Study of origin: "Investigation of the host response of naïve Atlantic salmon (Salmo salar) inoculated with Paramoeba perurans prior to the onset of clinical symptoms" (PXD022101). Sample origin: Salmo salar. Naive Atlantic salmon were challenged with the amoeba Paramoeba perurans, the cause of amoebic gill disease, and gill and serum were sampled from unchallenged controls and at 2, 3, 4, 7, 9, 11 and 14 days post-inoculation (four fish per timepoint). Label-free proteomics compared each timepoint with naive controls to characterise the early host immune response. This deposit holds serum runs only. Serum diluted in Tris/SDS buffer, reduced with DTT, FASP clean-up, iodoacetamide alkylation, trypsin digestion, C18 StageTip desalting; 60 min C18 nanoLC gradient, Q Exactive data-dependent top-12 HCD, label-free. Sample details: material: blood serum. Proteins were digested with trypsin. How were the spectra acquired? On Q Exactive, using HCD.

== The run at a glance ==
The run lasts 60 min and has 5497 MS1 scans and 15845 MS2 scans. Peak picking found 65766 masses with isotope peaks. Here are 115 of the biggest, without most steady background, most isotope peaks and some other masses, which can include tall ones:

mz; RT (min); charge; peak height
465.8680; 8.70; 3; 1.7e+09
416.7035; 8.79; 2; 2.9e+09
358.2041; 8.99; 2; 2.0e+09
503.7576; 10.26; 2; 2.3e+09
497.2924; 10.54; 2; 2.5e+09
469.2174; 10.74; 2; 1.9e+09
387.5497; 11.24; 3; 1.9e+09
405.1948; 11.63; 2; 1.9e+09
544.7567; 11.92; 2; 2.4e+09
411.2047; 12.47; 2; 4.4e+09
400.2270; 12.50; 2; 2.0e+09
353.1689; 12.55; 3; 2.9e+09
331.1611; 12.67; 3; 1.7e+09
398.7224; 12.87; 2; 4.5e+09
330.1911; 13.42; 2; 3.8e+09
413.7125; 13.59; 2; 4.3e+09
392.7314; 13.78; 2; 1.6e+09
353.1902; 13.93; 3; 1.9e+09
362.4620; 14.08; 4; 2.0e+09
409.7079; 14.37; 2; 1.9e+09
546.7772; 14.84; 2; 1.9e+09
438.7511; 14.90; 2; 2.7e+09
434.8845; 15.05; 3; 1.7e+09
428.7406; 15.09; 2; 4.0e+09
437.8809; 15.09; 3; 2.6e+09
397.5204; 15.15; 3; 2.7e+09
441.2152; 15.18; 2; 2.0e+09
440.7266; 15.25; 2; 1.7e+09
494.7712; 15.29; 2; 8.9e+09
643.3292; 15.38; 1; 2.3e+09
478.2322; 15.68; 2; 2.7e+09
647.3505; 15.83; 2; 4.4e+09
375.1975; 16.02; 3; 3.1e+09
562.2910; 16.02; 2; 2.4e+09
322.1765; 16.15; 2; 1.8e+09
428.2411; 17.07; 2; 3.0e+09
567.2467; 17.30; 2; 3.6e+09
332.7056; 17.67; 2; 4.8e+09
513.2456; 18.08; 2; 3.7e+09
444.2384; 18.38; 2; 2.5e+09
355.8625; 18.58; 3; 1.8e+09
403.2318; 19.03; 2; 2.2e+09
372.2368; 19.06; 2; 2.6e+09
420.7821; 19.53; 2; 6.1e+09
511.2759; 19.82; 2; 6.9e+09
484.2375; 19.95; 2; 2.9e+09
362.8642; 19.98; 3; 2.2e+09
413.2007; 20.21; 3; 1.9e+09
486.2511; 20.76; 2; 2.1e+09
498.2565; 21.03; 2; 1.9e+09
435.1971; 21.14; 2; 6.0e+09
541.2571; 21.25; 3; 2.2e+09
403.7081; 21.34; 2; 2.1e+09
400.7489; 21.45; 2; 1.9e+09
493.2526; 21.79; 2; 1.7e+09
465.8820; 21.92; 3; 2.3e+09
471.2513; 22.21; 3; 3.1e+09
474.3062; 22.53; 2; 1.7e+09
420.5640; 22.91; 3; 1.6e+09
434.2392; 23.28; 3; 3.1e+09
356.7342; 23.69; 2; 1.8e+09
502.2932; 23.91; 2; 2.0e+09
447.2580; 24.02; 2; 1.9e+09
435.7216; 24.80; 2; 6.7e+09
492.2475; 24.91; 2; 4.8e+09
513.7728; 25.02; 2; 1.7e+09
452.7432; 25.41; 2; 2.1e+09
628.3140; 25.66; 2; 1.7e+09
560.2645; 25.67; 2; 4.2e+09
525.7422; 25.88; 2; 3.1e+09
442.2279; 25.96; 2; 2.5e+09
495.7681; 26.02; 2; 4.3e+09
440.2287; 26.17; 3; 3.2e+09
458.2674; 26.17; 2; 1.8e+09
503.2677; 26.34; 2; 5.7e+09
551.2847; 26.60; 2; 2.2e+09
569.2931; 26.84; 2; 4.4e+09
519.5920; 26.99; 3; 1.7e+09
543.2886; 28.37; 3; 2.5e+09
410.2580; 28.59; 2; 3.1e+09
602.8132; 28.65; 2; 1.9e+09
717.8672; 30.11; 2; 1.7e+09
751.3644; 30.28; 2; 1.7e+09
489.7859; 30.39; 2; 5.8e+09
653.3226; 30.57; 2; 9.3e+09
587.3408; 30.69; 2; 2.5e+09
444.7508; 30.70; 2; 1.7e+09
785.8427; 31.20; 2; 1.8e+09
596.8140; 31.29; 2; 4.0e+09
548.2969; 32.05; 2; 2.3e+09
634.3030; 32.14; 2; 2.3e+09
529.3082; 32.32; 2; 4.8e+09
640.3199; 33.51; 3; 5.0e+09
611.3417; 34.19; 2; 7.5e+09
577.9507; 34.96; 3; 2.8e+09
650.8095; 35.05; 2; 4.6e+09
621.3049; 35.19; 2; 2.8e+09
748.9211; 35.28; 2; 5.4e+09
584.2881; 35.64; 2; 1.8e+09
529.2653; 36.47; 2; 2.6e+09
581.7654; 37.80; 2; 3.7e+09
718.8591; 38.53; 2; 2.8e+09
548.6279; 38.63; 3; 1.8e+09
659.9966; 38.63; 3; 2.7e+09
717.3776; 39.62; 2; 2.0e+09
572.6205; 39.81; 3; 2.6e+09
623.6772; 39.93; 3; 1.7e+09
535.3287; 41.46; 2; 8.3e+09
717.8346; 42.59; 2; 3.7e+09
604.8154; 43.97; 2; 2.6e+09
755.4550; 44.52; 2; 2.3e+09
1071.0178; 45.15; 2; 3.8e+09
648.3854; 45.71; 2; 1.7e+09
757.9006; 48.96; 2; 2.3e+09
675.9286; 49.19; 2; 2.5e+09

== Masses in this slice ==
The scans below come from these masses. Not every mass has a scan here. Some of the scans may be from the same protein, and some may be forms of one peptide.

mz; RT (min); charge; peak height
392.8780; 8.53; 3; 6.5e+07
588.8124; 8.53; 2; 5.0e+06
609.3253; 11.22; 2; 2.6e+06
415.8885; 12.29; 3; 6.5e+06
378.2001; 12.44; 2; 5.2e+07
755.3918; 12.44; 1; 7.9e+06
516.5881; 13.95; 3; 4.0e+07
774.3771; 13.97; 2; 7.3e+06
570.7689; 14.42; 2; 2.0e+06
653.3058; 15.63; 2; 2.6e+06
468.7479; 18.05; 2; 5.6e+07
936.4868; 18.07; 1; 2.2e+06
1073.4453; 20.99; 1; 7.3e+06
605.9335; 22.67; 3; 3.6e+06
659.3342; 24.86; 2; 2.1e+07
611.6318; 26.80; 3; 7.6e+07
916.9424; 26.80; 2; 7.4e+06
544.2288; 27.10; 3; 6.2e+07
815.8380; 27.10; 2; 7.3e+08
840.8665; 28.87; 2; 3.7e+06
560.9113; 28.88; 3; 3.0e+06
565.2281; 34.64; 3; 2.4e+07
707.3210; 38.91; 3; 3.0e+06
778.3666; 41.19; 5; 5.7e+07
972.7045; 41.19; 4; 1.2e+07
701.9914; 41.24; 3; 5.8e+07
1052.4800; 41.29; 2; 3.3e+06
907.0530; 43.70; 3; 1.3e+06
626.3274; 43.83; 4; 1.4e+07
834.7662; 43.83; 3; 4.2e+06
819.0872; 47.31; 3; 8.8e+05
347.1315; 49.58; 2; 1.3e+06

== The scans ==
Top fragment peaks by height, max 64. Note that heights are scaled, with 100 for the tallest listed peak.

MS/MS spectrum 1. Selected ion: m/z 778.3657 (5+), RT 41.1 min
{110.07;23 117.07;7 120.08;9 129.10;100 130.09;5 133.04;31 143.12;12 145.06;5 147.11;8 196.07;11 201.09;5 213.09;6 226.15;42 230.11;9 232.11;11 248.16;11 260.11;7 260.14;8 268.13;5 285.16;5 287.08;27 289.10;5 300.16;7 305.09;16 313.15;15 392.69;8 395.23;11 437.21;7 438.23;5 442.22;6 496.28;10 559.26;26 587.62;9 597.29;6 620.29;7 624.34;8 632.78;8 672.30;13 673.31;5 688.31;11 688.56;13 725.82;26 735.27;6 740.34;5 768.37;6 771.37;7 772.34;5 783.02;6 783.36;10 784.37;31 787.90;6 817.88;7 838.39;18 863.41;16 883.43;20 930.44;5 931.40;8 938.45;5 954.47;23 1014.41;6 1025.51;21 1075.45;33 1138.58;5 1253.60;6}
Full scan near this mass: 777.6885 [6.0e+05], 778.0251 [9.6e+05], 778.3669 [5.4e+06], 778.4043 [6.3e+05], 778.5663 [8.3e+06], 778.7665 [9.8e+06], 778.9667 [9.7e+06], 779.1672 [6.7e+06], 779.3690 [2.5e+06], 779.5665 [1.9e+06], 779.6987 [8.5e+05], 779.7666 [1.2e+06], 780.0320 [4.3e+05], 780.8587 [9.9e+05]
Explained peaks: 110.07 immonium H | 117.07 a(2) | 120.08 immonium F | 129.10 y(1)-H2O | 130.09 y(1)-NH3 | 133.04 immonium C(cam) | 145.06 b(2) | 147.11 y(1) | 248.16 y(2) | 287.08 b(3)-H2O | 300.16 internal-VEA | 305.09 b(3) | 392.69 y(6)²⁺ | 395.23 y(3) | 437.21 internal-DIHA | 438.23 internal-KPDP | 442.22 y(7)²⁺ | 496.28 y(4) | 624.34 y(5) | 735.27 b(7) | 784.37 y(6) | 787.90 y(14)²⁺ | 863.41 y(23)³⁺ | 883.43 y(7) | 938.45 y(25)³⁺ | 954.47 y(8) | 1025.51 y(9) | 1075.45 b(10) | 1138.58 y(10)
ID: GSC(+57.02)VEAMKPDPKPDGLSEHYDIHADIAAVC(+57.02)QTFTK
How sure: 0.99

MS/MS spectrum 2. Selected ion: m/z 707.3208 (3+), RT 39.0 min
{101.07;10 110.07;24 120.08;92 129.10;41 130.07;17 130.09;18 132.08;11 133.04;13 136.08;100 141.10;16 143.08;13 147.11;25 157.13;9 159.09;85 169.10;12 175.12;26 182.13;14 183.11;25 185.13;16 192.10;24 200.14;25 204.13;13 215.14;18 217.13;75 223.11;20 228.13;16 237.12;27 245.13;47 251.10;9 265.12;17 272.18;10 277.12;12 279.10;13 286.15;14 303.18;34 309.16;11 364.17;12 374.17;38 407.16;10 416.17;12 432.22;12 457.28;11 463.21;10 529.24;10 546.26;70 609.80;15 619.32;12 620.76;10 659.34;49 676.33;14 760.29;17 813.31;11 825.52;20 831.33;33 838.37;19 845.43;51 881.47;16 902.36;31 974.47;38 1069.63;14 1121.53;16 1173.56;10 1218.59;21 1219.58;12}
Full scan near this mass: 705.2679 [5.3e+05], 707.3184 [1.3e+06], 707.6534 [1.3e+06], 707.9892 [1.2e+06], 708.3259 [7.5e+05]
Explained peaks: 101.07 immonium Q | 110.07 immonium H | 120.08 immonium F | 141.10 internal-AP-CO | 143.08 internal-AA | 159.09 immonium W | 169.10 internal-AP | 175.12 y(1) | 200.14 internal-LN-CO | 217.13 internal-PF-CO | 228.13 internal-LN | 245.13 internal-PF | 265.12 y(4)-NH3²⁺ | 277.12 internal-FE | 286.15 y(2)-NH3 | 303.18 y(2) | 374.17 internal-PFE | 407.16 b(8)-H2O²⁺ | 416.17 b(8)²⁺ | 432.22 y(3) | 529.24 y(4)-NH3 | 546.26 y(4) | 609.80 y(9)²⁺ | 659.34 y(5) | 760.29 b(7) | 813.31 b(8)-H2O | 831.33 b(8) | 838.37 b(9)-CH4SO | 845.43 y(6) | 902.36 b(9) | 974.47 y(7) | 1121.53 y(8) | 1218.59 y(9)
ID: SSHM(+15.99)TEAAAPFEWLNEQR
How sure: 0.99

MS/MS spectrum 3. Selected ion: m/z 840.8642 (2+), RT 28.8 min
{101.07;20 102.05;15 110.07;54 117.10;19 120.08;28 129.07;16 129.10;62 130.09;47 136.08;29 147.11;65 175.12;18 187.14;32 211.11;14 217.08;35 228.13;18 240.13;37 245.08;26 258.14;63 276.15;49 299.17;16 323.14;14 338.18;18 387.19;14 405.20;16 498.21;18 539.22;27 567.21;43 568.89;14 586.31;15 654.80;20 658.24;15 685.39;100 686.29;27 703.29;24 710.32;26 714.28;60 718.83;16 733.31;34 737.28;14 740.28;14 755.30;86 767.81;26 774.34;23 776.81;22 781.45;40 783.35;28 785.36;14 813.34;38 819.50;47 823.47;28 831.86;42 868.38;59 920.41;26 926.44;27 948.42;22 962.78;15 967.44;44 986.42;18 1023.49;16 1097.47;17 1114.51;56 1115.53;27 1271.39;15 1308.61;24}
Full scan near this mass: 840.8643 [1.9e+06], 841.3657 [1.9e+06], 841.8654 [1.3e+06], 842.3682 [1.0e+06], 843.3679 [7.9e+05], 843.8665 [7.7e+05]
Explained peaks: 101.07 immonium Q | 102.05 immonium E | 110.07 immonium H | 120.08 immonium F | 129.10 y(1)-H2O | 130.09 y(1)-NH3 | 147.11 y(1) | 217.08 a(2) | 245.08 b(2) | 258.14 y(2)-H2O | 276.15 y(2) | 498.21 y(4) | 539.22 a(5) | 567.21 b(5) | 654.80 y(11)²⁺ | 658.24 y(5) | 686.29 a(6) | 703.29 b(12)²⁺ | 710.32 y(12)-NH3²⁺ | 714.28 b(6) | 718.83 y(12)²⁺ | 737.28 y(6)-H2O | 755.30 y(6) | 767.81 b(13)²⁺ | 774.34 y(13)-H2O²⁺ | 783.35 y(13)²⁺ | 813.34 b(7) | 831.86 parent-H2O²⁺ | 868.38 y(7) | 926.44 b(8) | 967.44 y(8) | 1023.49 b(9) | 1114.51 y(9) | 1308.61 y(11)
ID: DEQGHFVLPC(+57.02)AEEK, carrying a sodium ion in place of a proton (+21.982 Da) at an undetermined site
How sure: 0.90

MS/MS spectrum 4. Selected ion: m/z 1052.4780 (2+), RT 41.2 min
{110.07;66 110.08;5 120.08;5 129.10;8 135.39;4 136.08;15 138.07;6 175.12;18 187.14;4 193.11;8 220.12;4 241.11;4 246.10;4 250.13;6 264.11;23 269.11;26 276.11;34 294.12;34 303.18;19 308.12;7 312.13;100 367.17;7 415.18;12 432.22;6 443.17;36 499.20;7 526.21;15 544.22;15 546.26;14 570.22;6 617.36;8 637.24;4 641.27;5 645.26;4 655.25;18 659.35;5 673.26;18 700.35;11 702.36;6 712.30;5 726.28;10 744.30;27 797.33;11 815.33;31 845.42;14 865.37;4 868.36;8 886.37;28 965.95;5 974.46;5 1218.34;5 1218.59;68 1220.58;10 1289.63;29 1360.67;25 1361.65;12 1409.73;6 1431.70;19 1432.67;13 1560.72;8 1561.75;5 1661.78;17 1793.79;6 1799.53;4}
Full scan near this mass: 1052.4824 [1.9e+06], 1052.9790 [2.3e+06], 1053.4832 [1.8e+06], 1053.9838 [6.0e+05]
Compared with scan 2, the neutral mass is about 16.00 Da lighter. Recurring here: scan 2's y(1), y(2), y(3), y(4), y(5), y(6), y(7) and y(9). Moved by the same mass: that scan's b(7) to 744.30, b(8) to 815.33, b(9) to 886.37.
Explained peaks: 110.07 immonium H | 120.08 immonium F | 175.12 y(1) | 241.11 internal-HM-CO | 269.11 internal-HM | 294.12 b(3)-H2O | 303.18 y(2) | 312.13 b(3) | 415.18 a(4) | 432.22 y(3) | 443.17 b(4) | 499.20 internal-HMTE | 526.21 b(5)-H2O | 544.22 b(5) | 546.26 y(4) | 645.26 a(6) | 655.25 b(6)-H2O | 659.35 y(5) | 673.26 b(6) | 726.28 b(7)-H2O | 744.30 b(7) | 797.33 b(8)-H2O | 815.33 b(8) | 845.42 y(6) | 868.36 b(9)-H2O | 886.37 b(9) | 974.46 y(7) | 1218.59 y(9) | 1289.63 y(10) | 1360.67 y(11) | 1431.70 y(12) | 1560.72 y(13) | 1661.78 y(14)
ID: SSHMTEAAAPFEWLNEQR
How sure: 0.99

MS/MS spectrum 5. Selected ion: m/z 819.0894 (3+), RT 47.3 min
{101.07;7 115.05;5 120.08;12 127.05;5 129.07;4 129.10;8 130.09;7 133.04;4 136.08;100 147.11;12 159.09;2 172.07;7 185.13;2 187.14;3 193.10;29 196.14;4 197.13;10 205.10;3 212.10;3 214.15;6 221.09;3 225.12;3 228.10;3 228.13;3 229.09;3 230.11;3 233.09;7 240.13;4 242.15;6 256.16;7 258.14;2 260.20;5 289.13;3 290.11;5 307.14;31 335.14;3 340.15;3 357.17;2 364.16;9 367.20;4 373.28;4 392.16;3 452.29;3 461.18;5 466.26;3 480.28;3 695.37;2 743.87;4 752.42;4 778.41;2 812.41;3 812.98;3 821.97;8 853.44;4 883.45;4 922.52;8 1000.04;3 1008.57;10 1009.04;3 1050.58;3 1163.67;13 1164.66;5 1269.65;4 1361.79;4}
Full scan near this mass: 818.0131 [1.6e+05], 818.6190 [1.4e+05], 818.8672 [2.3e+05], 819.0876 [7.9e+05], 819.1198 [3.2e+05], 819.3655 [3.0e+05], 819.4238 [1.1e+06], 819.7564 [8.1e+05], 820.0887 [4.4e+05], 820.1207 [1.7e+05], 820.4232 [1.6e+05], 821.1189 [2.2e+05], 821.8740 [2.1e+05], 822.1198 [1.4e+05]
Explained peaks: 101.07 immonium Q | 115.05 b(2) | 129.10 y(1)-H2O | 130.09 y(1)-NH3 | 136.08 immonium Y | 147.11 y(1) | 172.07 b(3) | 187.14 y(3)²⁺ | 193.10 internal-GY-CO | 212.10 internal-TQ-H2O | 214.15 internal-LQ-CO | 221.09 internal-GY | 230.11 internal-TQ | 240.13 internal-GLS-H2O | 242.15 internal-LQ | 258.14 internal-GLS | 260.20 y(2) | 307.14 a(4) | 335.14 b(4) | 364.16 a(5) | 373.28 y(3) | 392.16 b(5) | 461.18 b(6)-H2O | 752.42 y(6) | 922.52 y(8) | 1050.58 y(9) | 1163.67 y(10) | 1361.79 y(12)
ID: GGGYGSTQPTM(+57.02)VVLQGLSEYLIK
How sure: 0.35
Runners-up: (+57.02)-GGGYGSTQPTMVVLQGLSEYLIK (prob. 0.15)
The doubt is over which residue is modified.

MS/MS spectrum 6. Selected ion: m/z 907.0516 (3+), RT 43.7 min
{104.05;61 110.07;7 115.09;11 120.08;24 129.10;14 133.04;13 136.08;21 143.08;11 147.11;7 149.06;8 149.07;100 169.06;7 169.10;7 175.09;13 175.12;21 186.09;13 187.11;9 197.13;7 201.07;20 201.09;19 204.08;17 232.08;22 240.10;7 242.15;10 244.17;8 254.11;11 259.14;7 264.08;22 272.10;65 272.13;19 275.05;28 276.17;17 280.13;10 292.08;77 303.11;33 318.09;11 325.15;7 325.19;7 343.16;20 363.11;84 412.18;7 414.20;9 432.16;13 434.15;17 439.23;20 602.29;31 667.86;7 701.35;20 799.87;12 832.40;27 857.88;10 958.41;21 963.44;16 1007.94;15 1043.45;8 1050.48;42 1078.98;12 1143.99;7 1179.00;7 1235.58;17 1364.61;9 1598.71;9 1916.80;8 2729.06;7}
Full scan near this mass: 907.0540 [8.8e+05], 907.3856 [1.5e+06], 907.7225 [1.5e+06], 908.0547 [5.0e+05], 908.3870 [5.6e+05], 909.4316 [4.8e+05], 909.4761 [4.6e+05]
Explained peaks: 104.05 immonium M | 115.09 internal-AA-CO | 120.08 immonium F | 133.04 immonium C(cam) | 136.08 immonium Y | 143.08 internal-AA | 169.10 internal-VS-H2O | 175.12 y(1) | 187.11 internal-VS | 201.09 internal-AE | 204.08 internal-C(+57.02)A-CO | 232.08 internal-C(+57.02)A | 242.15 internal-AAV | 259.14 y(2)-NH3 | 264.08 a(2) | 276.17 y(2) | 292.08 b(2) | 303.11 internal-C(+57.02)AA | 318.09 internal-SDD | 343.16 internal-AAEA | 363.11 b(3) | 432.16 internal-C(+57.02)AAE | 434.15 b(4) | 439.23 y(3) | 602.29 y(4) | 701.35 y(5) | 799.87 y(12)²⁺ | 832.40 y(6) | 958.41 y(15)²⁺ | 963.44 y(7) | 1007.94 y(16)²⁺ | 1043.45 y(17)²⁺ | 1050.48 y(8) | 1078.98 y(18)²⁺ | 1235.58 y(9) | 1364.61 y(10) | 1598.71 y(12)
ID: MC(+57.02)AAEAAVSDDSFEK(+57.02)SMMVYYTR
How sure: 0.90

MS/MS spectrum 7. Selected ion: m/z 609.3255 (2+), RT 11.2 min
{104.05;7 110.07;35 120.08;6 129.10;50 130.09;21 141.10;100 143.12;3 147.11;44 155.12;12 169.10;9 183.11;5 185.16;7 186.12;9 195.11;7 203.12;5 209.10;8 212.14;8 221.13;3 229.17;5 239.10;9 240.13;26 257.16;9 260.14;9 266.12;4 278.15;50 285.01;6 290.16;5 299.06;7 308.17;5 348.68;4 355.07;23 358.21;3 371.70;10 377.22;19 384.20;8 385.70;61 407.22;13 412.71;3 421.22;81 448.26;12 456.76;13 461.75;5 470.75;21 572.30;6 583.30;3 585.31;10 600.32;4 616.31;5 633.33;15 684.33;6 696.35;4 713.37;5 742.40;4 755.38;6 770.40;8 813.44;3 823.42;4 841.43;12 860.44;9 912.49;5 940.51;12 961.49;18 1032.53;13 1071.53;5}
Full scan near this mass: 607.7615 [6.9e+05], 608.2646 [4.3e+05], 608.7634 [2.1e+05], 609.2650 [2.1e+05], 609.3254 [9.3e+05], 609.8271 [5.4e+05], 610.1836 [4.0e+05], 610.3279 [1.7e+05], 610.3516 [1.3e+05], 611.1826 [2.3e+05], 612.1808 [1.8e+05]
Explained peaks: 104.05 immonium M | 110.07 immonium H | 120.08 immonium F | 129.10 y(1)-H2O | 130.09 y(1)-NH3 | 147.11 y(1) | 209.10 internal-HA | 229.17 a(2) | 240.13 b(2)-NH3 | 257.16 b(2) | 260.14 y(2)-H2O | 266.12 internal-QH | 278.15 y(2) | 308.17 internal-HAV | 348.68 y(6)-NH3²⁺ | 358.21 b(3) | 377.22 y(3) | 385.70 b(6)²⁺ | 412.71 b(7)-NH3²⁺ | 421.22 b(7)²⁺ | 448.26 y(4) | 461.75 b(8)-H2O²⁺ | 470.75 b(8)²⁺ | 585.31 y(5) | 600.32 parent-H2O²⁺ | 616.31 b(5)-NH3 | 633.33 b(5) | 696.35 y(6)-NH3 | 713.37 y(6) | 770.40 b(6) | 813.44 a(7) | 823.42 b(7)-H2O | 841.43 b(7) | 860.44 y(7) | 940.51 b(8) | 961.49 y(8) | 1032.53 y(9) | 1071.53 b(9)
ID: K(+57.02)ATFQHAVMK
How sure: 0.80
Runners-up: (+57.02)-KATFQHAVMK (prob. 0.10)
The doubt is over which residue is modified.

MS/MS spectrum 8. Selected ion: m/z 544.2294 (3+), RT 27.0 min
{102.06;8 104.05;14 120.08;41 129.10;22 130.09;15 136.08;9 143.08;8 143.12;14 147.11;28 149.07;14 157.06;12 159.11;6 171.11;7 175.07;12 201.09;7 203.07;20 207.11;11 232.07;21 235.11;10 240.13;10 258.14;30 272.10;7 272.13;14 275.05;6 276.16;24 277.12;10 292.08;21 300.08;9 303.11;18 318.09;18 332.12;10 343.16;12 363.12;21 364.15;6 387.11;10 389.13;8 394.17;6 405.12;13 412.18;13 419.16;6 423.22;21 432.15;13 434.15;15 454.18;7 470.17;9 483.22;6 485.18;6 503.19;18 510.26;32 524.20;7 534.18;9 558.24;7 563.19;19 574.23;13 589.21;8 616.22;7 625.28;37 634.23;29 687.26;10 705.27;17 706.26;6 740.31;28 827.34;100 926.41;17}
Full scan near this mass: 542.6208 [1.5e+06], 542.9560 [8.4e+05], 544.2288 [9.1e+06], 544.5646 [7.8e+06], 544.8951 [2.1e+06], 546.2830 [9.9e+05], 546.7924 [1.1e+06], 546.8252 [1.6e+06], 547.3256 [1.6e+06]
Compared with scan 6, this peptide measures about 1088.47 Da lighter. Shared peaks include scan 6's b(2), b(3) and b(4). Shifted by that mass: that scan's y(9) to 147.11 (y(1) here), y(12) to 510.26 (y(4) here).
Explained peaks: 102.06 immonium E | 104.05 immonium M | 120.08 immonium F | 129.10 y(1)-H2O | 130.09 y(1)-NH3 | 143.08 internal-AA | 143.12 internal-AV-CO | 147.11 y(1) | 171.11 internal-AV | 175.07 internal-SD-CO | 201.09 internal-AE | 203.07 internal-SD | 207.11 internal-SF-CO | 232.07 internal-C(+57.02)A | 235.11 internal-SF | 258.14 y(2)-H2O | 272.13 internal-AAE | 276.16 y(2) | 277.12 internal-FE | 292.08 b(2) | 300.08 internal-SDD-H2O | 303.11 internal-C(+57.02)AA | 318.09 internal-SDD | 343.16 internal-AAEA | 363.12 b(3) | 405.12 internal-SDDS | 423.22 y(3) | 432.15 internal-C(+57.02)AAE | 434.15 b(4) | 510.26 y(4) | 563.19 b(5) | 616.22 b(6)-H2O | 625.28 y(5) | 634.23 b(6) | 687.26 b(7)-H2O | 705.27 b(7) | 740.31 y(6) | 827.34 y(7) | 926.41 y(8)
ID: MC(+57.02)AAEAAVSDDSFEK
How sure: 0.99

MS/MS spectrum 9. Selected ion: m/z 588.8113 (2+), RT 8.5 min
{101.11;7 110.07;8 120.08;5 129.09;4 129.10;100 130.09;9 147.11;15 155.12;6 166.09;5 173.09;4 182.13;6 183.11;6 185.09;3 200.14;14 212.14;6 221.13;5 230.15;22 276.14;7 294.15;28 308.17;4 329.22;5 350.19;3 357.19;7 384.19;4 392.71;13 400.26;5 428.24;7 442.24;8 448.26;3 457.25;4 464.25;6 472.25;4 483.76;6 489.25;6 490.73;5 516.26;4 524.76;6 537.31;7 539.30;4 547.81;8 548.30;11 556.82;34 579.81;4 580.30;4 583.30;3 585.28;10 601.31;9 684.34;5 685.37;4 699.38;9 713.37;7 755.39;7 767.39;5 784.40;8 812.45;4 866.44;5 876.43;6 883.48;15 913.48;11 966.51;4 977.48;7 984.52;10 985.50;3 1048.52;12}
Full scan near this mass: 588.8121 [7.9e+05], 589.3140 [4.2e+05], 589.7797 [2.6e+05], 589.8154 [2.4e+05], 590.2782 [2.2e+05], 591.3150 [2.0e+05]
Explained peaks: 101.11 a(1) | 110.07 immonium H | 120.08 immonium F | 129.10 y(1)-H2O | 130.09 y(1)-NH3 | 147.11 y(1) | 173.09 internal-AT | 182.13 b(2)-H2O | 183.11 b(2)-NH3 | 200.14 b(2) | 230.15 y(2)-CH4SO | 276.14 y(2)-H2O | 294.15 y(2) | 308.17 internal-HAV | 329.22 y(3)-CH4SO | 357.19 b(6)²⁺ | 384.19 b(7)-NH3²⁺ | 392.71 b(7)²⁺ | 400.26 y(4)-CH4SO | 442.24 b(8)²⁺ | 448.26 b(4) | 457.25 y(8)-CH4SO²⁺ | 464.25 y(4) | 489.25 y(8)²⁺ | 524.76 y(9)²⁺ | 537.31 y(5)-CH4SO | 556.82 parent-CH4SO²⁺ | 579.81 parent-H2O²⁺ | 580.30 parent-NH3²⁺ | 601.31 y(5) | 685.37 a(6) | 713.37 b(6) | 767.39 b(7)-NH3 | 784.40 b(7) | 866.44 b(8)-NH3 | 876.43 y(7) | 883.48 b(8) | 966.51 b(9)-CH4SO | 977.48 y(8) | 984.52 y(9)-CH4SO | 1048.52 y(9)
ID: KATFQHAVM(+15.99)K
How sure: 0.99

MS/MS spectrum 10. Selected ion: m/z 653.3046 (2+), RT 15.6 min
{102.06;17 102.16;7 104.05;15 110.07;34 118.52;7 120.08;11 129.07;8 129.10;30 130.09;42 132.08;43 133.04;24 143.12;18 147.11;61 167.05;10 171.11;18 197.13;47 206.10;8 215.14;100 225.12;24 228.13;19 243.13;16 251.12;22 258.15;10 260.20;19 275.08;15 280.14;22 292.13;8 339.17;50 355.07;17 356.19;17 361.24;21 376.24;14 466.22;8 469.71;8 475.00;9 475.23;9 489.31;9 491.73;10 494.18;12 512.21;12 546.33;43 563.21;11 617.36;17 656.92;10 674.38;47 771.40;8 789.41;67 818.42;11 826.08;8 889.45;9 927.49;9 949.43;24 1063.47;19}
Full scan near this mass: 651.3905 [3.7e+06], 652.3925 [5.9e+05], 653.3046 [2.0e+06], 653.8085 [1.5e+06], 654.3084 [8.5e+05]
Explained peaks: 102.06 a(1) | 129.07 internal-GA | 129.10 y(1)-H2O | 130.09 y(1)-NH3 | 133.04 immonium C(cam) | 147.11 y(1) | 215.14 a(2) | 225.12 b(2)-H2O | 228.13 internal-LN | 243.13 b(2) | 260.20 y(2) | 275.08 internal-NC(+57.02) | 339.17 b(3)-H2O | 361.24 y(3) | 466.22 y(9)-H2O²⁺ | 475.23 y(9)²⁺ | 489.31 y(4) | 546.33 y(5) | 617.36 y(6) | 674.38 y(7) | 771.40 y(8)-H2O | 789.41 y(8) | 949.43 y(9) | 1063.47 y(10)
ID: ELNC(+57.02)N(+0.98)GAGQTIK
How sure: 0.90

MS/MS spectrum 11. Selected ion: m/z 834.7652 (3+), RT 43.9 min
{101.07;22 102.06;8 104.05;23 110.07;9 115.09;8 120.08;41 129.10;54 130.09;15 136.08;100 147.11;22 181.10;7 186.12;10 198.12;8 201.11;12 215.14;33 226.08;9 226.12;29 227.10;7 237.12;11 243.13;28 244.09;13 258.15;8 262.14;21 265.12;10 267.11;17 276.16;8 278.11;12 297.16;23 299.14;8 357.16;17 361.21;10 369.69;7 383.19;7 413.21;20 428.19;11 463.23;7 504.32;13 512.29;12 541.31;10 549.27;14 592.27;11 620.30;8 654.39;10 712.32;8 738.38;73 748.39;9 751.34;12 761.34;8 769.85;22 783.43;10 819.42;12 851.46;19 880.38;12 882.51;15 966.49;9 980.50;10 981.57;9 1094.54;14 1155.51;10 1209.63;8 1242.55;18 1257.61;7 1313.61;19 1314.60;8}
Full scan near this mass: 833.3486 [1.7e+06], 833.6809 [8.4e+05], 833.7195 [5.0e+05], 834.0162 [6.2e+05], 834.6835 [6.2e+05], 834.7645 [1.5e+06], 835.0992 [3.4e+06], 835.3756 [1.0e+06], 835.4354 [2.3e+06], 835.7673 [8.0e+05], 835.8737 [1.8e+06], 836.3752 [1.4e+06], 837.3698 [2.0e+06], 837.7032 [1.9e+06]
Explained peaks: 101.07 immonium Q | 102.06 immonium E | 110.07 immonium H | 129.10 y(1)-H2O | 130.09 y(1)-NH3 | 136.08 immonium Y | 147.11 y(1) | 186.12 b(2) | 215.14 internal-LE-CO | 226.08 internal-NE-H2O | 226.12 b(3)-NH3 | 227.10 internal-PE | 237.12 internal-TY-CO | 243.13 internal-LE | 244.09 internal-NE | 258.15 y(2)-H2O | 265.12 internal-TY | 267.11 internal-HE | 276.16 y(2) | 278.11 internal-YN | 369.69 y(6)²⁺ | 413.21 y(3) | 463.23 internal-PEVH | 512.29 y(4) | 541.31 b(6) | 592.27 internal-PEVHE | 620.30 y(10)-H2O²⁺ | 654.39 b(7) | 738.38 y(6) | 783.43 b(8) | 851.46 y(7) | 882.51 b(9) | 980.50 y(8) | 981.57 b(10) | 1094.54 y(9) | 1257.61 y(10)
ID: GKGQGILEVVTYYNELPEVHEK
How sure: 0.99
Further peaks fit a co-eluting peptide: MPQASFQEMAGMVDK, 2+, precursor 835.37. Ions: 262.14 y(2) | 357.16 b(3) | 361.21 y(3) | 428.19 b(4) | 549.27 y(5) | 751.34 y(7) | 880.38 y(8) | 1155.51 y(10) | 1242.55 y(11)

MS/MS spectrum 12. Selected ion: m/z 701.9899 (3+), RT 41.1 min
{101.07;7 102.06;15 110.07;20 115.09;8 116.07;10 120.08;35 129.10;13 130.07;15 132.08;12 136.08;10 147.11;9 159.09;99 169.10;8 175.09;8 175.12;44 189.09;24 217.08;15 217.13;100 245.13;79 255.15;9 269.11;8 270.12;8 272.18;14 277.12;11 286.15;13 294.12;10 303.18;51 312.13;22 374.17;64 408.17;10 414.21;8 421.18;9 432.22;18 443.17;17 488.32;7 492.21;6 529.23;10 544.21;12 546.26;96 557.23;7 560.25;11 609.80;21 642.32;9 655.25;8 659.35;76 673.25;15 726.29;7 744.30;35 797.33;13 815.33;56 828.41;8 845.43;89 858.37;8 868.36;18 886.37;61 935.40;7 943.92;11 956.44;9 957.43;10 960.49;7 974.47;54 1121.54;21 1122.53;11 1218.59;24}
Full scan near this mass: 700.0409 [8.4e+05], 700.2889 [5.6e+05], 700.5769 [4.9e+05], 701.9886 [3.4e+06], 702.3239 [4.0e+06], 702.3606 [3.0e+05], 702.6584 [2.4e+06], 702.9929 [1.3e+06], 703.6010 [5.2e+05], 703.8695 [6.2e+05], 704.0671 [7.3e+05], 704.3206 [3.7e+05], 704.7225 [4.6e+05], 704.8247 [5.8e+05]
Same neutral mass as scan 4, at another charge and at about the same time. Shared peaks include that scan's y(1), y(2), y(3), y(4), y(5), y(6), y(7) and y(9).
Explained peaks: 101.07 immonium Q | 102.06 immonium E | 110.07 immonium H | 120.08 immonium F | 159.09 immonium W | 169.10 internal-AP | 175.12 y(1) | 217.13 internal-PF-CO | 245.13 internal-PF | 269.11 internal-HM | 277.12 internal-FE | 286.15 y(2)-NH3 | 294.12 b(3)-H2O | 303.18 y(2) | 312.13 b(3) | 374.17 internal-PFE | 408.17 b(8)²⁺ | 414.21 y(3)-H2O | 432.22 y(3) | 443.17 b(4) | 492.21 b(10)²⁺ | 529.23 y(4)-NH3 | 544.21 b(5) | 546.26 y(4) | 560.25 internal-PFEW | 609.80 y(9)²⁺ | 642.32 y(5)-NH3 | 655.25 b(6)-H2O | 659.35 y(5) | 673.25 b(6) | 726.29 b(7)-H2O | 744.30 b(7) | 797.33 b(8)-H2O | 815.33 b(8) | 845.43 y(6) | 858.37 a(9) | 868.36 b(9)-H2O | 886.37 b(9) | 957.43 y(7)-NH3 | 974.47 y(7) | 1121.54 y(8) | 1218.59 y(9)
ID: SSHMTEAAAPFEWLNEQR
How sure: 0.99

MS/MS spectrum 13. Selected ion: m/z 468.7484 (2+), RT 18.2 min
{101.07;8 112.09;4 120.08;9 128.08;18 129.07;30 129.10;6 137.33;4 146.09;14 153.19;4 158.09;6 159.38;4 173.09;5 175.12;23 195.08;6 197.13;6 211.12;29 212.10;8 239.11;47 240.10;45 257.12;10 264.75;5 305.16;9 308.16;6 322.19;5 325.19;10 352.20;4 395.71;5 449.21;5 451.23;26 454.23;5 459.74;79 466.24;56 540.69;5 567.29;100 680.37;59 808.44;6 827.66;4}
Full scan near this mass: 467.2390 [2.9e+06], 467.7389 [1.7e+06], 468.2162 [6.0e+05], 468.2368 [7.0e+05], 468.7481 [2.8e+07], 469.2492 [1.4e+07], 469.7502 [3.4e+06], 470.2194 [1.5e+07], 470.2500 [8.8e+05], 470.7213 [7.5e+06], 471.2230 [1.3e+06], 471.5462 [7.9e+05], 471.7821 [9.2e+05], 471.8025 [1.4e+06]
Explained peaks: 101.07 a(1) | 112.09 immonium R-NH3 | 120.08 immonium F | 158.09 y(1)-NH3 | 175.12 y(1) | 239.11 b(2)-H2O | 240.10 b(2)-NH3 | 257.12 b(2) | 305.16 y(2)-NH3 | 322.19 y(2) | 352.20 b(3)-H2O | 395.71 y(7)-H2O²⁺ | 449.21 y(4)-NH3 | 454.23 b(4)-NH3 | 459.74 parent-H2O²⁺ | 466.24 y(4) | 567.29 y(5) | 680.37 y(6) | 808.44 y(7)
ID: QQITGSFR
How sure: 0.99

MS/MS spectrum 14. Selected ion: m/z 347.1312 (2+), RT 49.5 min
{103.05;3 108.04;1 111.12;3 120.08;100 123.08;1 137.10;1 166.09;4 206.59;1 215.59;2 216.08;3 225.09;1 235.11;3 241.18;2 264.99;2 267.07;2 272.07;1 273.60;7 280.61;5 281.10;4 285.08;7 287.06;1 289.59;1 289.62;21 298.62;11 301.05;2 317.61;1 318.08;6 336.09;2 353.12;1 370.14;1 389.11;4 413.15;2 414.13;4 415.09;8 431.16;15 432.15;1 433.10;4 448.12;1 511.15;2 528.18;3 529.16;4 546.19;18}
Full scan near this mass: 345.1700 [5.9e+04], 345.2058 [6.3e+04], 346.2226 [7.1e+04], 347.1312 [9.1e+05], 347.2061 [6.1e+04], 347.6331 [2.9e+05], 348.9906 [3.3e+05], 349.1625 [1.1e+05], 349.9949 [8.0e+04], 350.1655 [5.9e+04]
Explained peaks: no assignments
ID: unassigned

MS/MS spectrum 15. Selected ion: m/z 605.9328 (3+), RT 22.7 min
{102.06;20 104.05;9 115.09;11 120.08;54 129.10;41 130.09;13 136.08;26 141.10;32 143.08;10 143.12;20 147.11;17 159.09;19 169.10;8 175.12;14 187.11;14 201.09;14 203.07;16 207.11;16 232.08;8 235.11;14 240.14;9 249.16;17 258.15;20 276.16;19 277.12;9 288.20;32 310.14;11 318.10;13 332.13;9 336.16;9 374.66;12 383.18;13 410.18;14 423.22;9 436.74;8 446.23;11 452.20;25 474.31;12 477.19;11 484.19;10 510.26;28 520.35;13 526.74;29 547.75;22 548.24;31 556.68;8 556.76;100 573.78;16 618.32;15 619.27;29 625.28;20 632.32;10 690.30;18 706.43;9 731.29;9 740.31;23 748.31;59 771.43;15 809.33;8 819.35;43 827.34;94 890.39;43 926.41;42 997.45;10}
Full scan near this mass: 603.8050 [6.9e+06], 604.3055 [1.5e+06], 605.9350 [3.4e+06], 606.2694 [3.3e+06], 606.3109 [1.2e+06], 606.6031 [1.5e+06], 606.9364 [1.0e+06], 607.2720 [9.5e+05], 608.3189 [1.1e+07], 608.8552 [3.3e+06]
Explained peaks: 102.06 immonium E | 104.05 immonium M | 115.09 internal-AA-CO | 120.08 immonium F | 129.10 y(1)-H2O | 130.09 y(1)-NH3 | 143.08 internal-AA | 147.11 y(1) | 169.10 internal-VS-H2O | 187.11 internal-VS | 201.09 internal-AE | 203.07 internal-SD | 207.11 internal-SF-CO | 232.08 internal-C(+57.02)A | 235.11 internal-SF | 258.15 y(2)-H2O | 276.16 y(2) | 277.12 internal-FE | 310.14 b(5)²⁺ | 318.10 internal-SDD | 374.66 b(6)²⁺ | 410.18 b(7)²⁺ | 423.22 y(3) | 477.19 b(3) | 510.26 y(4) | 619.27 b(5) | 625.28 y(5) | 731.29 b(6)-NH3 | 740.31 y(6) | 748.31 b(6) | 809.33 y(7)-H2O | 819.35 b(7) | 827.34 y(7) | 890.39 b(8) | 926.41 y(8) | 997.45 y(9)
ID: (+57.02)-KMC(+57.02)AAEAAVSDDSFEK
How sure: 0.40
Runners-up: K(+57.02)MC(+57.02)AAEAAVSDDSFEK (prob. 0.30)
The doubt is over which residue is modified.

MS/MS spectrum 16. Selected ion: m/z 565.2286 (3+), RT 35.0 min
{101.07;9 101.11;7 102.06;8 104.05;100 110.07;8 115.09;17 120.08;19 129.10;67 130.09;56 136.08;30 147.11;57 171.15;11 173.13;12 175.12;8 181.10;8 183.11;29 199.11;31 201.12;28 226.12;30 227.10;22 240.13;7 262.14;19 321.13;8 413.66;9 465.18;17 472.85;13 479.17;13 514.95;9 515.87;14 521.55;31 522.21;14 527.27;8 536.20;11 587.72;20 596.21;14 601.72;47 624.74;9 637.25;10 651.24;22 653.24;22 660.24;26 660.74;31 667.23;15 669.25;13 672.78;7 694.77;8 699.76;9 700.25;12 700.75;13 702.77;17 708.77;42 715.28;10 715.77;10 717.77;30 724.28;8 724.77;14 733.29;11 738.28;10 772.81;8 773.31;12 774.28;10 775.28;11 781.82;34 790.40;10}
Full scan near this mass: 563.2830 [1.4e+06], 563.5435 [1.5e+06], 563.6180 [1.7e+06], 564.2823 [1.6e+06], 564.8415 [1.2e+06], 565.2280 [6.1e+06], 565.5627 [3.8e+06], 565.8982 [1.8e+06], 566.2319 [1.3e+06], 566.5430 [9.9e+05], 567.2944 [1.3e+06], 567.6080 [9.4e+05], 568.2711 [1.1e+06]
Explained peaks: 101.07 immonium Q | 101.11 immonium K | 104.05 immonium M | 120.08 immonium F | 129.10 y(1)-H2O | 130.09 y(1)-NH3 | 147.11 y(1) | 262.14 y(2) | 521.55 y(14)³⁺ | 624.74 y(11)-H2O²⁺ | 660.74 y(12)-NH3²⁺ | 669.25 y(12)²⁺ | 724.28 y(13)-H2O²⁺ | 724.77 y(13)-NH3²⁺ | 733.29 y(13)²⁺ | 772.81 y(14)-H2O²⁺ | 773.31 y(14)-NH3²⁺ | 781.82 y(14)²⁺
ID: MPQASFQEMGGMVDK + a calcium ion in place of two protons (+37.947 Da) (site open)
How sure: 0.40

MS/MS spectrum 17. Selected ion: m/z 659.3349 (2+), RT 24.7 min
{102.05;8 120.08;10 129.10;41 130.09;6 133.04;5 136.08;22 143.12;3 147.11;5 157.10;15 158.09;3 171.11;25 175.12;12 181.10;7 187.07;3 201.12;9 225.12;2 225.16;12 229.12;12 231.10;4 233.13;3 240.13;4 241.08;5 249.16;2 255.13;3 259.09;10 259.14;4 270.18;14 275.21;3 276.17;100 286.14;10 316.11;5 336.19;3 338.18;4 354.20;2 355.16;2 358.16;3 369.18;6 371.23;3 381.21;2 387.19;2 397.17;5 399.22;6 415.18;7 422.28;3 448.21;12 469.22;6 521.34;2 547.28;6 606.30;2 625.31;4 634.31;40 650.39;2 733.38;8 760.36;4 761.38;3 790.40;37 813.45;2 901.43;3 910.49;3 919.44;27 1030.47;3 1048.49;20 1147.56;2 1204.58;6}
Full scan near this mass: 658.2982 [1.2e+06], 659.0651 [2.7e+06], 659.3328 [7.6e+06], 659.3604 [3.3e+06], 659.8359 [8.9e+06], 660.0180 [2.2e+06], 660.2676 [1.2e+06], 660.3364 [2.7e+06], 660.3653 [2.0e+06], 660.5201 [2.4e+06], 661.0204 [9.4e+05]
Explained peaks: 102.05 immonium E | 129.10 internal-GV-CO | 143.12 a(2) | 157.10 internal-GV | 158.09 y(1)-NH3 | 171.11 b(2) | 175.12 y(1) | 187.07 internal-EG | 201.12 internal-VE-CO | 229.12 internal-VE | 231.10 internal-EE-CO | 241.08 internal-EE-H2O | 259.09 internal-EE | 259.14 y(2)-NH3 | 270.18 b(3) | 276.17 y(2) | 286.14 internal-GVE | 316.11 internal-EEG | 358.16 internal-VEE | 371.23 a(4) | 381.21 b(4)-H2O | 399.22 b(4) | 415.18 internal-GVEE | 448.21 y(4) | 547.28 y(5) | 634.31 y(6) | 733.38 y(7) | 790.40 y(8) | 901.43 y(9)-H2O | 919.44 y(9) | 1048.49 y(10) | 1147.56 y(11) | 1204.58 y(12)
ID: IGVEEGVSVGDTR
How sure: 0.99

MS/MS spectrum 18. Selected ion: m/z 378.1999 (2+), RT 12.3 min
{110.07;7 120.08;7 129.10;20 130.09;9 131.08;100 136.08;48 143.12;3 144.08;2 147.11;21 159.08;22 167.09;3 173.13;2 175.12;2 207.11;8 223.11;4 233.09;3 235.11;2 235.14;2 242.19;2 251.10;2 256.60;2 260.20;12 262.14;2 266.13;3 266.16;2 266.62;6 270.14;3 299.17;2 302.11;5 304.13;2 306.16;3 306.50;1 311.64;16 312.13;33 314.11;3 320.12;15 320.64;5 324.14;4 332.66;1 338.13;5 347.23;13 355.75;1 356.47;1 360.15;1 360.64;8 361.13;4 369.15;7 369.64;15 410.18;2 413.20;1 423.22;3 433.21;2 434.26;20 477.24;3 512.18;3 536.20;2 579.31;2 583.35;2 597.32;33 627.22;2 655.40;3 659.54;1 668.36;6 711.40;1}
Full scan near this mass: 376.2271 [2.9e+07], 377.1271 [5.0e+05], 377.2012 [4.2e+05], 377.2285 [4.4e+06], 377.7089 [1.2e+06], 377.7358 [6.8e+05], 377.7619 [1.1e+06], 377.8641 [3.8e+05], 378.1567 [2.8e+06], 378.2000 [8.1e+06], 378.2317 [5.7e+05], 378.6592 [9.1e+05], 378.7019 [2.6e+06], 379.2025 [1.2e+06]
Explained peaks: 129.10 y(1)-H2O | 130.09 y(1)-NH3 | 131.08 a(2) | 136.08 immonium Y | 147.11 y(1) | 159.08 b(2) | 207.11 internal-AY-CO | 223.11 internal-YS-CO | 233.09 internal-YS-H2O | 235.11 internal-AY | 242.19 y(2)-H2O | 251.10 internal-YS | 260.20 y(2) | 299.17 y(5)²⁺ | 304.13 b(3)-H2O | 320.12 internal-YSS-H2O | 338.13 internal-YSS | 347.23 y(3) | 434.26 y(4) | 579.31 y(5)-H2O | 597.32 y(5) | 668.36 y(6)
ID: SAYSSLK
How sure: 0.99

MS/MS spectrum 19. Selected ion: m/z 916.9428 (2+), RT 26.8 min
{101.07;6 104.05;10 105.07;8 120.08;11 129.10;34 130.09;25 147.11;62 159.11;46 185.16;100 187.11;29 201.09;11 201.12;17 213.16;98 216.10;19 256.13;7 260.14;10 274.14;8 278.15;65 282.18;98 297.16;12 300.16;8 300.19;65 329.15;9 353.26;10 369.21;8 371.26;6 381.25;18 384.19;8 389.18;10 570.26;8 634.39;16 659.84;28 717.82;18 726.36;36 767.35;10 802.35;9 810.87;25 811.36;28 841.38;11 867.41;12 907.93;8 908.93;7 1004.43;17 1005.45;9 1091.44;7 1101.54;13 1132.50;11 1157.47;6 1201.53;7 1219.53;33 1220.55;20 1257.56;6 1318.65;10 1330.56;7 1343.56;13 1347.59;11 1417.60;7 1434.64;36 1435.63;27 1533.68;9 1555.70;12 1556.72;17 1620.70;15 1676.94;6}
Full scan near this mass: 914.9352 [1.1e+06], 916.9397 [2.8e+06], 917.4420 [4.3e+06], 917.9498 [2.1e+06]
Explained peaks: 101.07 immonium Q | 104.05 immonium M | 129.10 y(1)-H2O | 130.09 y(1)-NH3 | 147.11 y(1) | 159.11 internal-SV-CO | 185.16 a(2) | 187.11 internal-SV | 201.12 internal-LS | 213.16 b(2) | 216.10 internal-SQ | 256.13 internal-SVS-H2O | 260.14 y(2)-H2O | 274.14 internal-SVS | 278.15 y(2) | 282.18 b(3)-H2O | 300.19 b(3) | 381.25 b(4)-H2O | 389.18 y(3)-H2O | 570.26 y(4) | 717.82 y(11)²⁺ | 726.36 y(5) | 767.35 y(12)²⁺ | 802.35 y(13)-NH3²⁺ | 810.87 y(13)²⁺ | 841.38 y(6) | 867.41 y(14)²⁺ | 907.93 parent-H2O²⁺ | 1004.43 y(7) | 1132.50 y(8) | 1201.53 y(9)-H2O | 1219.53 y(9) | 1330.56 y(10)-NH3 | 1347.59 y(10) | 1417.60 y(11)-NH3 | 1434.64 y(11) | 1533.68 y(12)
ID: VLSVSQSQYDRYEMK
How sure: 0.99

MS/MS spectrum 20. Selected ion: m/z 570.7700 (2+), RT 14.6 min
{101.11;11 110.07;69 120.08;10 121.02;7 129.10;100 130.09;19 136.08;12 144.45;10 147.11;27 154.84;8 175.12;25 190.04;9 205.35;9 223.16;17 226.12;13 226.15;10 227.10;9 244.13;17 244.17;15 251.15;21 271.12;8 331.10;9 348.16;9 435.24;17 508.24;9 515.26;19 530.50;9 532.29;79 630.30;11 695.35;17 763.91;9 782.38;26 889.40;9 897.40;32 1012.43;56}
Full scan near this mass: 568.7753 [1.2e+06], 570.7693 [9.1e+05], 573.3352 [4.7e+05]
Explained peaks: 101.11 a(1) | 136.08 immonium Y | 175.12 y(1) | 226.12 b(2)-H2O | 227.10 b(2)-NH3 | 244.13 b(2) | 435.24 y(3) | 515.26 y(4)-NH3 | 532.29 y(4) | 695.35 y(5) | 782.38 y(6) | 897.40 y(7) | 1012.43 y(8)
ID: KDDSYPPYR
How sure: 0.99

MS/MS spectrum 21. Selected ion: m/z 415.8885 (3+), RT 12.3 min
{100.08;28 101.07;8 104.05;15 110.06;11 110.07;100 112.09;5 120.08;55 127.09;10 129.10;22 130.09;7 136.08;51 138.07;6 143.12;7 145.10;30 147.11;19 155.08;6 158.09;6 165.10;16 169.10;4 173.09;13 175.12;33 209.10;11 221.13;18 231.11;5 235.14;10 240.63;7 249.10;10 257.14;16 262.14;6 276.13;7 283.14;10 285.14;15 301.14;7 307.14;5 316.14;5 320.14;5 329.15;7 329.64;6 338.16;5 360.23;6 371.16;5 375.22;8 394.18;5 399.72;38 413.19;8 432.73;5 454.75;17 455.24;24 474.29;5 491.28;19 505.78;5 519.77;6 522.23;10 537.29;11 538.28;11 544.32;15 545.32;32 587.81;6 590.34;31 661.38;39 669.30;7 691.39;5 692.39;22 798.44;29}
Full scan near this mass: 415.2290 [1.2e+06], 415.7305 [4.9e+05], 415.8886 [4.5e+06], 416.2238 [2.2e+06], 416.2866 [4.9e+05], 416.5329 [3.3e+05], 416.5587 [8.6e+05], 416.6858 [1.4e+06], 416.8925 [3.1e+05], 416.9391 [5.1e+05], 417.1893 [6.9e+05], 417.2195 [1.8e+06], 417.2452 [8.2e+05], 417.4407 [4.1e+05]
Explained peaks: 101.07 immonium Q | 104.05 immonium M | 110.07 immonium H | 112.09 immonium R-NH3 | 120.08 immonium F | 145.10 a(2) | 155.08 b(2)-H2O | 158.09 y(1)-NH3 | 173.09 b(2) | 175.12 y(1) | 209.10 internal-HA | 276.13 internal-FQ | 360.23 y(2) | 399.72 y(6)²⁺ | 413.19 internal-FQH | 455.24 y(7)-NH3²⁺ | 491.28 y(3) | 537.29 y(8)²⁺ | 587.81 y(9)²⁺ | 590.34 y(4) | 661.38 y(5) | 798.44 y(6)
ID: ATFQHAVMK(+57.02)R
How sure: 0.75

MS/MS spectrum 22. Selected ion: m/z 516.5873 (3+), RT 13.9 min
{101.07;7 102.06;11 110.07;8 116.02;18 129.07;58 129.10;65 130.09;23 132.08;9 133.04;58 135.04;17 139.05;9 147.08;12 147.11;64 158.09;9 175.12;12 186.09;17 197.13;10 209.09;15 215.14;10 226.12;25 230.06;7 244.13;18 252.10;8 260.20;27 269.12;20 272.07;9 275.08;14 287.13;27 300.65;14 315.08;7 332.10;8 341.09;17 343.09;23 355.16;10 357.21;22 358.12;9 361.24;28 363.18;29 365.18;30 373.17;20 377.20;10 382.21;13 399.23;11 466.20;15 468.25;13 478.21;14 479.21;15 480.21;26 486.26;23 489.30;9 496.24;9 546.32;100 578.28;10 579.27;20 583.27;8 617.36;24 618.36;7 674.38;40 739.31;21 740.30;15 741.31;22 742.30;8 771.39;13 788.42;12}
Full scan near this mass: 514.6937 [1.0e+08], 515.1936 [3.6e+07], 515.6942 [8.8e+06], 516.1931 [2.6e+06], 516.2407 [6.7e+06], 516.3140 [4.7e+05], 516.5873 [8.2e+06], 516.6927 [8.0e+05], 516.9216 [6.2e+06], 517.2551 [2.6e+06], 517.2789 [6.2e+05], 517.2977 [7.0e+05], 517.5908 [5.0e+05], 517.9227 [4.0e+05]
Compared with scan 10, the neutral mass is about 242.15 Da heavier. Recurring here: that scan's y(1), y(2), y(3), y(4), y(5), y(6) and y(7).
Explained peaks: 101.07 immonium Q | 102.06 immonium E | 129.10 y(1)-H2O | 130.09 y(1)-NH3 | 133.04 immonium C(cam) | 147.11 y(1) | 186.09 internal-GAG | 226.12 b(2)-H2O | 244.13 b(2) | 260.20 y(2) | 269.12 internal-GQT-H2O | 287.13 internal-GQT | 300.65 b(5)²⁺ | 332.10 internal-C(+57.02)NG | 355.16 b(3)-H2O | 361.24 y(3) | 373.17 b(3) | 466.20 b(8)²⁺ | 468.25 b(4)-H2O | 486.26 b(4) | 489.30 y(4) | 546.32 y(5) | 583.27 b(5)-NH3 | 617.36 y(6) | 674.38 y(7) | 771.39 y(8)-NH3 | 788.42 y(8)
ID: DKELNC(+57.02)NGAGQTIK
How sure: 0.99

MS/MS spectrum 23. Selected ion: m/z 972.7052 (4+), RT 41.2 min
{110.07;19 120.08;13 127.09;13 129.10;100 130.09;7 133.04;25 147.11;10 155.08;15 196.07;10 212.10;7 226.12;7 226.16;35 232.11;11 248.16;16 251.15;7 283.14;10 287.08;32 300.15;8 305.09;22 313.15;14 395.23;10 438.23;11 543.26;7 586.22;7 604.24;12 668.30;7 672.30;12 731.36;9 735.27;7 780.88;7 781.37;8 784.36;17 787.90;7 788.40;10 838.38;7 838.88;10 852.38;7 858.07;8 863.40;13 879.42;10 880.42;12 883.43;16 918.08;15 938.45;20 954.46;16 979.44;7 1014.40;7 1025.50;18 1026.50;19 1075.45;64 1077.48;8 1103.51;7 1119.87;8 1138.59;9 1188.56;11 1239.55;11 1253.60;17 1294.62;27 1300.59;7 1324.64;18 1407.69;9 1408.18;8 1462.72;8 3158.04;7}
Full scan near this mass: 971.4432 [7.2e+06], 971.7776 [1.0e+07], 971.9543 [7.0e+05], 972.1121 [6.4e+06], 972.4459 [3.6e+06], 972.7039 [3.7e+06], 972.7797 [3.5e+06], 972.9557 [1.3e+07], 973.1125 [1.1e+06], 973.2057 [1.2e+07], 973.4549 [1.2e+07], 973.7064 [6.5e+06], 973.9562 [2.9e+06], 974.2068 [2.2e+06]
The same neutral mass as scan 1, in a different charge state and at about the same time. The peaks in common include scan 1's y(6), y(7), y(8), y(9), y(10), y(14)²⁺, y(23)³⁺ and y(25)³⁺.
Explained peaks: 110.07 immonium H | 120.08 immonium F | 129.10 y(1)-H2O | 130.09 y(1)-NH3 | 133.04 immonium C(cam) | 147.11 y(1) | 226.16 internal-KP | 248.16 y(2) | 251.15 internal-IH | 287.08 b(3)-H2O | 300.15 internal-VEA | 305.09 b(3) | 395.23 y(3) | 438.23 internal-KPDP | 586.22 b(6)-H2O | 604.24 b(6) | 731.36 y(13)²⁺ | 735.27 b(7) | 784.36 y(6) | 787.90 y(14)²⁺ | 788.40 y(14)²⁺ isotope | 863.40 y(23)³⁺ | 883.43 y(7) | 938.45 y(25)³⁺ | 954.46 y(8) | 1025.50 y(9) | 1026.50 y(9) isotope | 1075.45 b(10) | 1103.51 y(19)²⁺ | 1138.59 y(10) | 1188.56 y(21)²⁺ | 1253.60 y(11) | 1294.62 y(23)²⁺ | 1300.59 b(12) | 1324.64 y(12)
ID: GSC(+57.02)VEAMKPDPKPDGLSEHYDIHADIAAVC(+57.02)QTFTK
How sure: 0.99

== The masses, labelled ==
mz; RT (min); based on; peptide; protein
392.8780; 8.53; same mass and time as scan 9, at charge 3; KATFQHAVM(+15.99)K; alb1
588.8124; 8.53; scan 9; KATFQHAVM(+15.99)K; alb1
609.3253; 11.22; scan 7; K(+57.02)ATFQHAVMK (site uncertain); alb1
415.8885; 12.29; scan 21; ATFQHAVMK(+57.02)R (uncertain); alb1, if the peptide is right
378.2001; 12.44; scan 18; SAYSSLK; Venom factor isoform X1 (A0ABM3DZ83)
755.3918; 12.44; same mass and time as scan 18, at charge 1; SAYSSLK; Venom factor isoform X1 (A0ABM3DZ83)
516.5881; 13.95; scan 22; DKELNC(+57.02)NGAGQTIK; Venom factor isoform X1 (A0ABM3DZ83)
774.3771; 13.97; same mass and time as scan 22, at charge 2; DKELNC(+57.02)NGAGQTIK; Venom factor isoform X1 (A0ABM3DZ83)
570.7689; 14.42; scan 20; KDDSYPPYR; Venom factor isoform X1 (A0ABM3DZ83)
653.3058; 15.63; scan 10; ELNC(+57.02)N(+0.98)GAGQTIK; Venom factor isoform X1 (A0ABM3DZ83)
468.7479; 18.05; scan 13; QQITGSFR; Venom factor isoform X1 (A0ABM3DZ83)
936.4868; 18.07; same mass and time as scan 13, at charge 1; QQITGSFR; Venom factor isoform X1 (A0ABM3DZ83)
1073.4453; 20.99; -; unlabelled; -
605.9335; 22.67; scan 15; (+57.02)-KMC(+57.02)AAEAAVSDDSFEK (only a guess); alb1, if the peptide is right
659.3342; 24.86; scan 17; IGVEEGVSVGDTR; Venom factor isoform X1 (A0ABM3DZ83)
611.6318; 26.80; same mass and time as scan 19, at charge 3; VLSVSQSQYDRYEMK; Venom factor isoform X1 (A0ABM3DZ83)
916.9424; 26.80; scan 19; VLSVSQSQYDRYEMK; Venom factor isoform X1 (A0ABM3DZ83)
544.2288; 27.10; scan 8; MC(+57.02)AAEAAVSDDSFEK; alb1
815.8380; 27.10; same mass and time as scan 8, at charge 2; MC(+57.02)AAEAAVSDDSFEK; alb1
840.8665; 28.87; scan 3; DEQGHFVLPC(+57.02)AEEK and a sodium ion in place of a proton (+21.982 Da), position not fixed by the fragments; alb1
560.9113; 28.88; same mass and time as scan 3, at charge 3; DEQGHFVLPC(+57.02)AEEK and a sodium ion in place of a proton (+21.982 Da), position not fixed by the fragments; alb1
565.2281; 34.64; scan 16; MPQASFQEMGGMVDK + a calcium ion in place of two protons (+37.947 Da) (site open) (only a guess); alb1, if the peptide is right
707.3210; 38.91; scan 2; SSHM(+15.99)TEAAAPFEWLNEQR; Venom factor isoform X1 (A0ABM3DZ83)
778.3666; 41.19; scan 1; GSC(+57.02)VEAMKPDPKPDGLSEHYDIHADIAAVC(+57.02)QTFTK; alb1
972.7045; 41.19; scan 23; GSC(+57.02)VEAMKPDPKPDGLSEHYDIHADIAAVC(+57.02)QTFTK; alb1
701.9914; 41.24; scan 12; SSHMTEAAAPFEWLNEQR; Venom factor isoform X1 (A0ABM3DZ83)
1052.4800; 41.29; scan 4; SSHMTEAAAPFEWLNEQR; Venom factor isoform X1 (A0ABM3DZ83)
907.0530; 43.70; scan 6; MC(+57.02)AAEAAVSDDSFEK(+57.02)SMMVYYTR; alb1
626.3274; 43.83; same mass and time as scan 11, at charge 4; GKGQGILEVVTYYNELPEVHEK; Venom factor isoform X1 (A0ABM3DZ83)
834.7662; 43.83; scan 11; GKGQGILEVVTYYNELPEVHEK; Venom factor isoform X1 (A0ABM3DZ83)
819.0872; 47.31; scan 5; GGGYGSTQPTM(+57.02)VVLQGLSEYLIK (only a guess); Venom factor isoform X1 (A0ABM3DZ83), if the peptide is right
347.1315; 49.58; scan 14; unlabelled; -

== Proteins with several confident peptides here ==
- Scans 1, 3, 6, 7, 8, 9 and 23: 5 peptides of Albumin 1 (alb1, P21848). These scans cover residues 200-209, 307-341, 413-435 and 462-475 of its 608 residues. Scans 15, 16 and 21 may belong here too.
- Scans 2, 4, 10, 11, 12, 13, 17, 18, 19, 20 and 22: 9 peptides of Venom factor isoform X1 (LOC106592053, A0ABM3DZ83). These scans cover residues 1164-1172, 1214-1221, 1258-1271, 1283-1289, 1350-1367, 1442-1463, 1655-1669 and 1676-1688 of its 1774 residues. Scan 5 may belong here too.